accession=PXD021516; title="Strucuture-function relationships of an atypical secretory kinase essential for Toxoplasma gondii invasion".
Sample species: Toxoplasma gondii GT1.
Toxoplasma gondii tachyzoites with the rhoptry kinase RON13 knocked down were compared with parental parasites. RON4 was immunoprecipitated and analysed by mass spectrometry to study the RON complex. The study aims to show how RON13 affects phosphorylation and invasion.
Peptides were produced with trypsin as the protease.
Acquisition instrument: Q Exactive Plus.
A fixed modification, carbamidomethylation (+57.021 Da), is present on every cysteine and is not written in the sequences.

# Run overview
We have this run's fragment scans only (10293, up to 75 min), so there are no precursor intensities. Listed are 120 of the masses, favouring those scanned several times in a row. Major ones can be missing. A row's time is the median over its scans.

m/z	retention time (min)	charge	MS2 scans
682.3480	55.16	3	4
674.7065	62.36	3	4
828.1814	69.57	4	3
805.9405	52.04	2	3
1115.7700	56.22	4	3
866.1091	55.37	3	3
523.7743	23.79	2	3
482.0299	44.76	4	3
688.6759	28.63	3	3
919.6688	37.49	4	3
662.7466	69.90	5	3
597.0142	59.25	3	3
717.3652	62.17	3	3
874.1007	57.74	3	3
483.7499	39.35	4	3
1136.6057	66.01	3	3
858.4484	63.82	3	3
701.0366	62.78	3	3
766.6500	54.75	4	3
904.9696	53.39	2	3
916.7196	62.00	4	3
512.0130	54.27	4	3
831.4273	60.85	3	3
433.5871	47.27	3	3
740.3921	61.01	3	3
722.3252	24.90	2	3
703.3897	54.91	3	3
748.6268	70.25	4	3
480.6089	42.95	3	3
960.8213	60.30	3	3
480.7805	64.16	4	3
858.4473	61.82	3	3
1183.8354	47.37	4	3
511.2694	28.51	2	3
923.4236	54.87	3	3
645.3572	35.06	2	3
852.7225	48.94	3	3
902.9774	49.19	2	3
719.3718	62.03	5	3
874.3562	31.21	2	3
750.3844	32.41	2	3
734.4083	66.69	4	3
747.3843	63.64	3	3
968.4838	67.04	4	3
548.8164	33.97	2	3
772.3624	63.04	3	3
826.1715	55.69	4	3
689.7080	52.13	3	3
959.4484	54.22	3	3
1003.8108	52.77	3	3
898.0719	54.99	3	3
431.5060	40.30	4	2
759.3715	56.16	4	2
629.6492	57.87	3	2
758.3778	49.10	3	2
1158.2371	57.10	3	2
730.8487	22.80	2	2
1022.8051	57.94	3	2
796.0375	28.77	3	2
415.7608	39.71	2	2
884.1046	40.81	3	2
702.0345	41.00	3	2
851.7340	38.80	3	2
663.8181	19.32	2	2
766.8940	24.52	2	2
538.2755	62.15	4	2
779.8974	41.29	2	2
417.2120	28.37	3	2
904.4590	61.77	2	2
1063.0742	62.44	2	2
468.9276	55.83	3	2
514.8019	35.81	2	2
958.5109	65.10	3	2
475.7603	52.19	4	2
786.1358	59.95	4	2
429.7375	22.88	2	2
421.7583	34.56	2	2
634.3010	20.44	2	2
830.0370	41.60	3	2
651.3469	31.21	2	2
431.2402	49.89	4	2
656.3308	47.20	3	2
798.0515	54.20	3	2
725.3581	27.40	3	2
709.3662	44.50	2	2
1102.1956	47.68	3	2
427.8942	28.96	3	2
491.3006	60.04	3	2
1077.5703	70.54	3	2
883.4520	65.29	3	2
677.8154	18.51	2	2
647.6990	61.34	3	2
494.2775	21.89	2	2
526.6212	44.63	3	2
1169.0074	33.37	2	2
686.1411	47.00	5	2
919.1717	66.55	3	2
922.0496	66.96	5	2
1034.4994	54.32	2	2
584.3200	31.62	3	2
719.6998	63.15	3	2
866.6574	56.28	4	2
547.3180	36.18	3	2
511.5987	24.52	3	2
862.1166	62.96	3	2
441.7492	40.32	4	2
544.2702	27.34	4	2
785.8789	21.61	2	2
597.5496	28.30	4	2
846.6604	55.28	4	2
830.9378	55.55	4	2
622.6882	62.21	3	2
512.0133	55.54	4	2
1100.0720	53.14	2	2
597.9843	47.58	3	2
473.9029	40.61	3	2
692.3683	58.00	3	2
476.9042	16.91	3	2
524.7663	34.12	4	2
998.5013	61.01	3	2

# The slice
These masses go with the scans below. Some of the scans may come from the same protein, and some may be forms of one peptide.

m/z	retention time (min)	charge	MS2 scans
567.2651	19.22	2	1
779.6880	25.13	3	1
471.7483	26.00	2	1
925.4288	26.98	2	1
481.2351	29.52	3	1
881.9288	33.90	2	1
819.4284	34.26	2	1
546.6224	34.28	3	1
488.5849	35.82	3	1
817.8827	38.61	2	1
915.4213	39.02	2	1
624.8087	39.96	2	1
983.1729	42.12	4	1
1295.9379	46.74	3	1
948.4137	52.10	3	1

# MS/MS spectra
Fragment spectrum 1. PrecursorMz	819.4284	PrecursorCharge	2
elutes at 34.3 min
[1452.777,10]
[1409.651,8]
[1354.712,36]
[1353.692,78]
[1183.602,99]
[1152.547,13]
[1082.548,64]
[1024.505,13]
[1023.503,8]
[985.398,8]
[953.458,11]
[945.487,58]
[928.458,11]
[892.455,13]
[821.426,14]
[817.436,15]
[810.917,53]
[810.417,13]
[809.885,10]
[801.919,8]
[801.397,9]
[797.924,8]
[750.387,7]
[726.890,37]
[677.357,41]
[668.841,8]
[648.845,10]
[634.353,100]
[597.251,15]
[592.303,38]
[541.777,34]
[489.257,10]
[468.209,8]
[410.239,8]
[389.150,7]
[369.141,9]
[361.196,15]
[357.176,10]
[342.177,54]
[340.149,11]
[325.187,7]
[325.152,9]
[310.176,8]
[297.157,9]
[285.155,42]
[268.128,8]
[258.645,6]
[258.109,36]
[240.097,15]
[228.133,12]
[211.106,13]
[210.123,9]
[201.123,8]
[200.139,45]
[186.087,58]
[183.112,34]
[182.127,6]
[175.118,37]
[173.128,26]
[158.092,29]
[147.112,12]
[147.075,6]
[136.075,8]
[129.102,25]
Best candidate: NAVGITHQNTLQWR, 0.99
Source protein: Micronemal protein 1 (MIC1, O00834)
What each peak is: 158.09 is a2, 175.12 is y1, 186.09 is b2, 228.13 is internal AVG, 268.13 is b3-17, 285.16 is b3, 325.15 is b4-17, 342.18 is b4, 361.20 is y2, 489.26 is y3, 541.78 is y8(2+), 592.30 is y9(2+), 648.85 is y10(2+), 668.84 is y11-17(2+), 677.36 is y11(2+), 726.89 is y12(2+), 810.42 is precursor-18(2+), 810.92 is precursor-17(2+), 817.44 is y6, 821.43 is b8, 928.46 is y7-17, 945.49 is y7, 1082.55 is y8, 1183.60 is y9, 1353.69 is y11, 1452.78 is y12

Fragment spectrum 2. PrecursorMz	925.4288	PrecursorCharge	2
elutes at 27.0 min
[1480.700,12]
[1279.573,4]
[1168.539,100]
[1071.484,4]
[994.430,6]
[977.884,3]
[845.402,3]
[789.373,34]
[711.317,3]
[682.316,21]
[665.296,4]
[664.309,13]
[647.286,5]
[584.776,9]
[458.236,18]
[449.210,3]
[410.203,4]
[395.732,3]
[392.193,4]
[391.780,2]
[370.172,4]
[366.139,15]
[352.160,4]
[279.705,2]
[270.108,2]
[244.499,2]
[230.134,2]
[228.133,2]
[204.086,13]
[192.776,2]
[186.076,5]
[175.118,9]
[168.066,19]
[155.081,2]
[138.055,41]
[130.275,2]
Best candidate: TGGGPPSQPPEMQQPADR, 0.90
Source protein: Micronemal protein 1 (MIC1, O00834)
What each peak is: 155.08 is internal GP, 175.12 is y1, 352.16 is b5-18, 370.17 is b5, 410.20 is internal PPSQ, 449.21 is b6-18, 458.24 is y4, 584.78 is y10(2+), 664.31 is b8-18, 665.30 is b8-17, 682.32 is b8, 711.32 is internal PPEMQQ, 789.37 is y14(2+), 845.40 is y7, 1071.48 is y9, 1168.54 is y10, 1279.57 is y11-17, 1480.70 is y13

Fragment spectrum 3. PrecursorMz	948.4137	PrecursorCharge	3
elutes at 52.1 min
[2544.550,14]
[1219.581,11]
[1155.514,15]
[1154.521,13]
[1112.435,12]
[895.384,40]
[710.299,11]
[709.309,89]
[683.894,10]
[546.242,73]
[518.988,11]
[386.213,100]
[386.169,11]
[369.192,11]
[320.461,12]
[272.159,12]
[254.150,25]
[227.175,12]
Best candidate: ASLLYSVYAECASNCGTTWYCPGGR, 0.90
Source protein: Micronemal protein 1 (MIC1, O00834)
What each peak is: 227.18 is internal LL, 254.15 is b3-18, 272.16 is b3, 369.19 is y4-17, 386.21 is y4, 546.24 is y5, 709.31 is y6, 895.38 is y7

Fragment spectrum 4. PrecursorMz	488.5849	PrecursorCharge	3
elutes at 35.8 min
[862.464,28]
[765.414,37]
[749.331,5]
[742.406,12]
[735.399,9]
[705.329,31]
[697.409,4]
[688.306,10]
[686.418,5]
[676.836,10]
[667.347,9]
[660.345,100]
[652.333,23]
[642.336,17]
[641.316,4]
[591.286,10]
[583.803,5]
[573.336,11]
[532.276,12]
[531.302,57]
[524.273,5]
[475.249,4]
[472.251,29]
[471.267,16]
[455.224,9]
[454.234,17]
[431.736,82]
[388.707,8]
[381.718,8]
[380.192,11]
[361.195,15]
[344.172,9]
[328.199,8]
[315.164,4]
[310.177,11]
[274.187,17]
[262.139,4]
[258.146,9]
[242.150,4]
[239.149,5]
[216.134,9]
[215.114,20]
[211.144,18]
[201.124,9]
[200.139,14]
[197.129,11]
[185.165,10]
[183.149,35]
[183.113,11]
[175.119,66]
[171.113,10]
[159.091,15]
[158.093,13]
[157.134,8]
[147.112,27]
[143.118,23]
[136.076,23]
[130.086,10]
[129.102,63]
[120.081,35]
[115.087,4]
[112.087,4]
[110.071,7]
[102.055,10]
Best candidate: SKGFGNNVEVAWR, 0.99
Source protein: Micronemal protein 1 (MIC1, O00834)
What each peak is: 102.06 is imm. E, 112.09 is imm. R-17, 120.08 is imm. F, 158.09 is y1-17, 159.09 is imm. W, 175.12 is y1, 216.13 is b2, 344.17 is y2-17, 361.20 is y2, 531.30 is y4, 591.29 is b6, 642.34 is y5-18, 660.35 is y5, 688.31 is b7-17, 705.33 is b7

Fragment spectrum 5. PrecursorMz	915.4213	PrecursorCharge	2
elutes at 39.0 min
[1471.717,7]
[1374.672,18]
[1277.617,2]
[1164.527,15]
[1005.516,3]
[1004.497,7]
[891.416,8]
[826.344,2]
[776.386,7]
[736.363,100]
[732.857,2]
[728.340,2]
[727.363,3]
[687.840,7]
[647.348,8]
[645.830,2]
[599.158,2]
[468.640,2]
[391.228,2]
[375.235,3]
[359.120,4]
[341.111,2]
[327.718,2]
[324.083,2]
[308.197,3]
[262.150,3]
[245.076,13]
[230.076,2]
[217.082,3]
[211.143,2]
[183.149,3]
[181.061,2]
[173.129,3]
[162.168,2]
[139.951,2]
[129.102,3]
Best candidate: DENPPLCLDESGQISR, 0.99
Source protein: Micronemal protein 1 (MIC1, O00834)
What each peak is: 183.15 is internal PL-28, 211.14 is internal PL, 217.08 is a2, 245.08 is b2, 262.15 is y2, 308.20 is internal PPL, 341.11 is b3-18, 359.12 is b3, 375.24 is y3, 647.35 is y6, 687.84 is y12(2+), 727.36 is y13-18(2+), 736.36 is y13(2+), 776.39 is y7, 826.34 is b7, 891.42 is y8, 1004.50 is y9, 1164.53 is y10, 1277.62 is y11, 1374.67 is y12, 1471.72 is y13

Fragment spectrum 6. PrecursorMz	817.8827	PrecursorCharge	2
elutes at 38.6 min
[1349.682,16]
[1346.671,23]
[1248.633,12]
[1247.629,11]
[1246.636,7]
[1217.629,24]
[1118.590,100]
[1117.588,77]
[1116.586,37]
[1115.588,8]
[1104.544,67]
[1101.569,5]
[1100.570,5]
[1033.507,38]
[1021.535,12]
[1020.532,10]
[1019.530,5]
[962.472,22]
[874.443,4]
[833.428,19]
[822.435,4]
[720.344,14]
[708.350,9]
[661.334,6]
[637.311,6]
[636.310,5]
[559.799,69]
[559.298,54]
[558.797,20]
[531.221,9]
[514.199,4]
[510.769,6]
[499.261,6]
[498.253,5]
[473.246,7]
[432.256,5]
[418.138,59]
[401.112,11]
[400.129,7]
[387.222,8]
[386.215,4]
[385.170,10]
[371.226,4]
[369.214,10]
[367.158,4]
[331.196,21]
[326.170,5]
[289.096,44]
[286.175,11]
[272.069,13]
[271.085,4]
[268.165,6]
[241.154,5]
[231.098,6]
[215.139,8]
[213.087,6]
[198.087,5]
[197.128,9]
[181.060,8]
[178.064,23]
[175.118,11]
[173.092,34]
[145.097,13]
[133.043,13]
Best candidate: CQEIAAELCQSGLR, 0.99
Source protein: Micronemal protein 1 (MIC1, O00834)
What each peak is: 133.04 is a1, 175.12 is y1, 271.09 is b2-18, 272.07 is b2-17, 289.10 is b2, 400.13 is b3-18, 401.11 is b3-17, 418.14 is b3, 432.26 is y4, 514.20 is b4-17, 531.22 is b4, 720.34 is y6, 833.43 is y7, 962.47 is y8, 1033.51 is y9, 1104.54 is y10, 1217.63 is y11, 1346.67 is y12

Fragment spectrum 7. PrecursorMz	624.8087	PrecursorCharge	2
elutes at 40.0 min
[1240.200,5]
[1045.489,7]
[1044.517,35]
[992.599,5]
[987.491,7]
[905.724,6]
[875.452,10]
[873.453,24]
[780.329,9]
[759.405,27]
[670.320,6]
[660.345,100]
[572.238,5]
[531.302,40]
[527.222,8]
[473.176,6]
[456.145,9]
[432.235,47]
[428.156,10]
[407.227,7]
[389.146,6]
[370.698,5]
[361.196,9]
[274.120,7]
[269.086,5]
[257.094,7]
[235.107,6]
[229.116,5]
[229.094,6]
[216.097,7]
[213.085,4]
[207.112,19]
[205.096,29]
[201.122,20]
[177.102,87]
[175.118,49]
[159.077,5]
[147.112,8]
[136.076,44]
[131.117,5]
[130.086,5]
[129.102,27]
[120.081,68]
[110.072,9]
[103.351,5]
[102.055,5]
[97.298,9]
Compared with scan 4, this peptide measures about 215.13 Da lighter. Recurring here: that scan's y1, y2, y4 and y5.
Best candidate: GFGNNVEVAWR, 0.99
Source protein: Micronemal protein 1 (MIC1, O00834)
What each peak is: 102.06 is imm. E, 120.08 is imm. F, 175.12 is y1, 177.10 is a2, 201.12 is internal VE-28, 205.10 is b2, 229.09 is internal NN, 229.12 is internal VE, 361.20 is y2, 432.24 is y3, 473.18 is b5-17, 531.30 is y4, 572.24 is b6-17, 660.35 is y5, 759.41 is y6, 873.45 is y7, 987.49 is y8, 1044.52 is y9

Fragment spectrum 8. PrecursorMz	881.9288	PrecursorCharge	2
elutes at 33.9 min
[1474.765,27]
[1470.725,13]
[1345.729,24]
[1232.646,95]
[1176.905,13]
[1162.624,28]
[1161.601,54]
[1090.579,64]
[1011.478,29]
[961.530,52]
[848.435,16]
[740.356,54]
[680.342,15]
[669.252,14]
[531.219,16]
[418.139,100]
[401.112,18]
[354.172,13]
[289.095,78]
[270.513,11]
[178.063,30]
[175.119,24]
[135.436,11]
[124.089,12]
Against scan 6, this peptide measures about 128.09 Da heavier. The peaks in common include scan 6's b2, b3 and b4. Shifted by that mass: scan 6's y6 to 848.44 (y7 here), y7 to 961.53 (y8 here), y8 to 1090.58 (y9 here), y9 to 1161.60 (y10 here), y10 to 1232.65 (y11 here).
Best candidate: CQEIAAELCQSGLRK, 0.99
Source protein: Micronemal protein 1 (MIC1, O00834)
What each peak is: 289.10 is b2, 401.11 is b3-17, 418.14 is b3, 531.22 is b4, 848.44 is y7, 961.53 is y8, 1090.58 is y9, 1161.60 is y10, 1232.65 is y11, 1345.73 is y12, 1474.77 is y13

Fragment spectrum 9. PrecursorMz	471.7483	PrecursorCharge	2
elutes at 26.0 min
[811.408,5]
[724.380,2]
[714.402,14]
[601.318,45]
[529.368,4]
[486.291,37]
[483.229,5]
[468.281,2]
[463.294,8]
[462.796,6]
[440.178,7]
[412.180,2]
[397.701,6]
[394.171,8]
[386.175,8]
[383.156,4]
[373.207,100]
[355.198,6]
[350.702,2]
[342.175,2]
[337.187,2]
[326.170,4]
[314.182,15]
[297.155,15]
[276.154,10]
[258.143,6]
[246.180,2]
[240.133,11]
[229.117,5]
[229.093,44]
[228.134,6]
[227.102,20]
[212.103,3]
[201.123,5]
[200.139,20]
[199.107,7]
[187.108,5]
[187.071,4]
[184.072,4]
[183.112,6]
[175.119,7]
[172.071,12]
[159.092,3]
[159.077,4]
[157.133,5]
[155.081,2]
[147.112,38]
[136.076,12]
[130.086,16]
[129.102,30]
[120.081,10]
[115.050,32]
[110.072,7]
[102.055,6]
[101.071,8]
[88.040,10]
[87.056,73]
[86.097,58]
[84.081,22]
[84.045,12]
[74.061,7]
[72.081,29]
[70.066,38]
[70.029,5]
Best candidate: GGNIDLPEK, 0.99
Source protein: Micronemal protein 1 (MIC1, O00834)
What each peak is: 70.07 is imm. P, 84.05 is imm. E-18, 84.08 is imm. K-17, 86.10 is imm. L/I, 87.06 is a2, 88.04 is imm. D, 102.06 is imm. E, 115.05 is b2, 129.10 is y1-18, 130.09 is y1-17, 147.11 is y1, 172.07 is internal GN, 199.11 is internal PE-28, 200.14 is internal NI-28, 201.12 is internal ID-28, 227.10 is internal PE, 228.13 is internal NI, 229.09 is b3, 229.12 is internal ID, 258.14 is y2-18, 276.15 is y2, 314.18 is a4, 326.17 is internal DLP, 342.18 is b4, 355.20 is y3-18, 373.21 is y3, 440.18 is b5-17, 468.28 is y4-18, 486.29 is y4, 601.32 is y5, 714.40 is y6

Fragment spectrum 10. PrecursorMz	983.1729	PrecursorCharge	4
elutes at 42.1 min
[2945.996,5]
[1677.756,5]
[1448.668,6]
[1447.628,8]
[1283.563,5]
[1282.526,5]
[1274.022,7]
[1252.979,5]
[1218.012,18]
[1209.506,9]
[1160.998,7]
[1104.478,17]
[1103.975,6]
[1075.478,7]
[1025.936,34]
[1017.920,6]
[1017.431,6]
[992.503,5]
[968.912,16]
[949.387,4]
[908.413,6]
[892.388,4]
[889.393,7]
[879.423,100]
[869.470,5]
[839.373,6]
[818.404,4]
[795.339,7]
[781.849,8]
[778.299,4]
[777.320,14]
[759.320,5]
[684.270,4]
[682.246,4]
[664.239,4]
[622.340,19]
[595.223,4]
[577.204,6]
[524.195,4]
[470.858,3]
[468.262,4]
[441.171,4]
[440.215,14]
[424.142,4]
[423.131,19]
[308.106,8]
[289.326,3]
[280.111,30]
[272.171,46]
Best candidate: CFDTASLLESNQENNGVNCVDDCGHTIPCPGGVHR, 0.99
Source protein: Micronemal protein 1 (MIC1, O00834)
What each peak is: 280.11 is a2, 308.11 is b2, 423.13 is b3, 440.22 is y8(2+), 468.26 is y4, 577.20 is b5-18, 595.22 is b5, 622.34 is y6, 664.24 is b6-18, 682.25 is b6, 777.32 is b7-18, 781.85 is y14(2+), 795.34 is b7, 839.37 is y15(2+), 879.42 is y8, 908.41 is b8, 968.91 is y17(2+), 992.50 is y9, 1017.43 is y18-17(2+), 1025.94 is y18(2+), 1075.48 is y19(2+), 1103.98 is y20(2+), 1161.00 is y21(2+), 1209.51 is y22-17(2+), 1218.01 is y22(2+), 1274.02 is y23-17(2+), 1282.53 is y23(2+)

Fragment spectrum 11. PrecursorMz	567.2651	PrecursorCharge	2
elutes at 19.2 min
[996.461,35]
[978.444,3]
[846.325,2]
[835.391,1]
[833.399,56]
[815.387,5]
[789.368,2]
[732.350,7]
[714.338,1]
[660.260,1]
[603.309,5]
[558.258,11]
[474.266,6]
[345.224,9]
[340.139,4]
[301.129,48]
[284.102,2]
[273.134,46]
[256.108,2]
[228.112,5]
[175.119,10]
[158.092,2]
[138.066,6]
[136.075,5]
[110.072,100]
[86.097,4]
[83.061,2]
Best candidate: HYTEEEGIR, 0.99
Source protein: Micronemal protein 1 (MIC1, O00834)
What each peak is: 86.10 is imm. L/I, 110.07 is imm. H, 136.08 is imm. Y, 158.09 is y1-17, 175.12 is y1, 273.13 is a2, 301.13 is b2, 345.22 is y3, 474.27 is y4, 558.26 is precursor-18(2+), 603.31 is y5, 660.26 is b5, 714.34 is y6-18, 732.35 is y6, 815.39 is y7-18, 833.40 is y7, 846.33 is b7, 978.44 is y8-18, 996.46 is y8

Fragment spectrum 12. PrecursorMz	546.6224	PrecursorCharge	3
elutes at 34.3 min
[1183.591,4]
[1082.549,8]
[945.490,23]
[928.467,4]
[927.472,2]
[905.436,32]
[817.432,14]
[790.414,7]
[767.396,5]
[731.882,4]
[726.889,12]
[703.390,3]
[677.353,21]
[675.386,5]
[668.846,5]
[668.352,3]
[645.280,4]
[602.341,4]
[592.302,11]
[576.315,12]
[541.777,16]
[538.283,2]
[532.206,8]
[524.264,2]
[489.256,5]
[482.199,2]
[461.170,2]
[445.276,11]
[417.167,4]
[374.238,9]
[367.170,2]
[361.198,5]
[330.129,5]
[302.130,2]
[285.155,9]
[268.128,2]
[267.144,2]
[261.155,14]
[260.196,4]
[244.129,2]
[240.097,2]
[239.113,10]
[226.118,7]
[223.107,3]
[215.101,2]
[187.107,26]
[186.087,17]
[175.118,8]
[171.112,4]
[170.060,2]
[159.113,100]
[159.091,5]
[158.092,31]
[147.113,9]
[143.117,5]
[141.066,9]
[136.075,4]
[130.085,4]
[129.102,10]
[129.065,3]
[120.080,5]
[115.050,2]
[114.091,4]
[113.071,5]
The same neutral mass as scan 1, in a different charge state and at about the same time. The peaks in common include that scan's y6, y7, y8, y8(2+), y9, y9(2+), y11(2+) and y12(2+).
Best candidate: NAVGITHQNTLQWR, 0.99
Source protein: Micronemal protein 1 (MIC1, O00834)
What each peak is: 158.09 is a2, 159.09 is imm. W, 175.12 is y1, 186.09 is b2, 267.14 is b3-18, 268.13 is b3-17, 285.16 is b3, 361.20 is y2, 367.17 is internal THQ, 489.26 is y3, 541.78 is y8(2+), 592.30 is y9(2+), 602.34 is y4, 668.35 is y11-18(2+), 668.85 is y11-17(2+), 677.35 is y11(2+), 703.39 is y5, 726.89 is y12(2+), 817.43 is y6, 927.47 is y7-18, 928.47 is y7-17, 945.49 is y7, 1082.55 is y8, 1183.59 is y9
Further peaks fit a co-eluting peptide: SVDDVMALNK [z=2] - 147.11 is y1, 187.11 is b2, 261.16 is y2, 374.24 is y3, 445.28 is y4, 576.32 is y5, 675.39 is y6, 790.41 is y7, 905.44 is y8

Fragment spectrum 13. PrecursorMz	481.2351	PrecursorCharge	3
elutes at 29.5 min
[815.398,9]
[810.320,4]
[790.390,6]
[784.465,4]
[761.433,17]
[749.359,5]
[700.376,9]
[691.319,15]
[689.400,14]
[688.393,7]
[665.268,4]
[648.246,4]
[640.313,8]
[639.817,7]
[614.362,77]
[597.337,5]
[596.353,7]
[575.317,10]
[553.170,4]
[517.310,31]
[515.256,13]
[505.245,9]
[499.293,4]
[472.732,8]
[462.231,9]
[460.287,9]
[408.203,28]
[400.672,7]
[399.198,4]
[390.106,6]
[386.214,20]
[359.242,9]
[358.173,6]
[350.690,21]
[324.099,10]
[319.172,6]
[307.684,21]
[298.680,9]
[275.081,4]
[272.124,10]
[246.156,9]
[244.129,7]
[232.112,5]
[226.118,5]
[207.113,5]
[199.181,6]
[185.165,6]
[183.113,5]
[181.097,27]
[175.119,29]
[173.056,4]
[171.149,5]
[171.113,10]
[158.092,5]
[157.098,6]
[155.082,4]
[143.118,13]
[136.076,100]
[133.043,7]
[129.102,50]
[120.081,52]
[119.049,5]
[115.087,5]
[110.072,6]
Best candidate: YCNDKFPGTIAR, 0.99
Source protein: Micronemal protein 1 (MIC1, O00834)
What each peak is: 120.08 is imm. F, 133.04 is imm. C(cam), 136.08 is imm. Y, 155.08 is internal PG, 158.09 is y1-17, 175.12 is y1, 244.13 is internal DK, 246.16 is y2, 275.08 is internal CN, 298.68 is y6-18(2+), 307.68 is y6(2+), 324.10 is b2, 358.17 is internal NDK, 359.24 is y3, 390.11 is internal CND, 460.29 is y4, 499.29 is y5-18, 517.31 is y5, 553.17 is b4, 596.35 is y6-18, 597.34 is y6-17, 614.36 is y6, 639.82 is y11(2+), 640.31 is y11(2+)+i, 761.43 is y7, 810.32 is b6-18

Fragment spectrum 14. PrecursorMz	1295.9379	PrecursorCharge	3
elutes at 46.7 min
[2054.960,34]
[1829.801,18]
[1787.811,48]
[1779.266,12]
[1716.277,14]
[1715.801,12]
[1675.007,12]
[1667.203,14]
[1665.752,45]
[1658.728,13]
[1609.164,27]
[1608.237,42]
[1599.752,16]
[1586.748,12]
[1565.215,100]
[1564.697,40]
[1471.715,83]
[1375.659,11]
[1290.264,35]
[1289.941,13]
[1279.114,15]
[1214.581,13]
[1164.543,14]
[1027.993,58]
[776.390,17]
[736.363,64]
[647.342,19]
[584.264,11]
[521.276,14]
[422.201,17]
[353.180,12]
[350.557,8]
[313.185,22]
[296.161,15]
Compared with scan 5, the neutral mass is about 2055.96 Da heavier. Shared peaks include that scan's y6, y7, y10, y13 and y13(2+).
Best candidate: QAIGSVDSPCSEVEVCLPKDENPPLCLDESGQISR, 0.90
Source protein: Micronemal protein 1 (MIC1, O00834)
What each peak is: 296.16 is b3-17, 313.19 is b3, 353.18 is b4-17, 584.26 is internal PKDEN, 647.34 is y6, 736.36 is y13(2+), 776.39 is y7, 1027.99 is y18(2+), 1164.54 is y10, 1289.94 is precursor-18(3+), 1290.26 is precursor-17(3+), 1471.72 is y13, 1564.70 is y27(2+), 1599.75 is y28-17(2+), 1608.24 is y28(2+), 1665.75 is y29(2+), 1829.80 is y16, 2054.96 is y18

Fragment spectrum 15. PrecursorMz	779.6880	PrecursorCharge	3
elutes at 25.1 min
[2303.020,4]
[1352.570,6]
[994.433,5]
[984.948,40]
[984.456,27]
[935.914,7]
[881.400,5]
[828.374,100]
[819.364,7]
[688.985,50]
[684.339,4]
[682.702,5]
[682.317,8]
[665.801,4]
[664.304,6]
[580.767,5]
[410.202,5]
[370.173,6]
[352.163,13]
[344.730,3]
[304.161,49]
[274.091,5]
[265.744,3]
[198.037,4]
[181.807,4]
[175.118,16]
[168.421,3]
Against scan 2, this peptide measures about 487.20 Da heavier. Recurring here: that scan's b5, b8 and y1. Shifted by that mass, divided by the ion's charge: scan 2's y10(2+) to 828.37 (y14(2+) here).
Best candidate: TGGGPPSQPPEMQQPADRSDER, 0.60
Source protein: Micronemal protein 1 (MIC1, O00834), if the peptide is right
What each peak is: 175.12 is y1, 304.16 is y2, 352.16 is b5-18, 370.17 is b5, 410.20 is internal PPSQ, 664.30 is b8-18, 682.32 is b8, 819.36 is y14-18(2+), 828.37 is y14(2+), 935.91 is y16(2+), 984.46 is y17(2+)

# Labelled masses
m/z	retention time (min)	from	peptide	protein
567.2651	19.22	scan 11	HYTEEEGIR	MIC1
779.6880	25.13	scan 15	TGGGPPSQPPEMQQPADRSDER (uncertain)	MIC1, if the peptide is right
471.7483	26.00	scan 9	GGNIDLPEK	MIC1
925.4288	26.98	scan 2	TGGGPPSQPPEMQQPADR	MIC1
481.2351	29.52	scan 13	YCNDKFPGTIAR	MIC1
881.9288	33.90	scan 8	CQEIAAELCQSGLRK	MIC1
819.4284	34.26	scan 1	NAVGITHQNTLQWR	MIC1
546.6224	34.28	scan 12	NAVGITHQNTLQWR	MIC1
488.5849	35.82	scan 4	SKGFGNNVEVAWR	MIC1
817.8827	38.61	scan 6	CQEIAAELCQSGLR	MIC1
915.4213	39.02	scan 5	DENPPLCLDESGQISR	MIC1
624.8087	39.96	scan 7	GFGNNVEVAWR	MIC1
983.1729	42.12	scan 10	CFDTASLLESNQENNGVNCVDDCGHTIPCPGGVHR	MIC1
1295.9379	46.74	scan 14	QAIGSVDSPCSEVEVCLPKDENPPLCLDESGQISR	MIC1
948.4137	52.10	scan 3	ASLLYSVYAECASNCGTTWYCPGGR	MIC1

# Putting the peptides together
- Scans 1, 2, 3, 4, 5, 6, 7, 8, 9, 10, 11, 12, 13 and 14: 13 peptides of Micronemal protein 1 (MIC1, O00834). These scans cover residues 45-59, 71-119, 153-164, 166-178, 183-207, 218-279 and 303-311 of its 456 residues. Scan 15 may belong here too.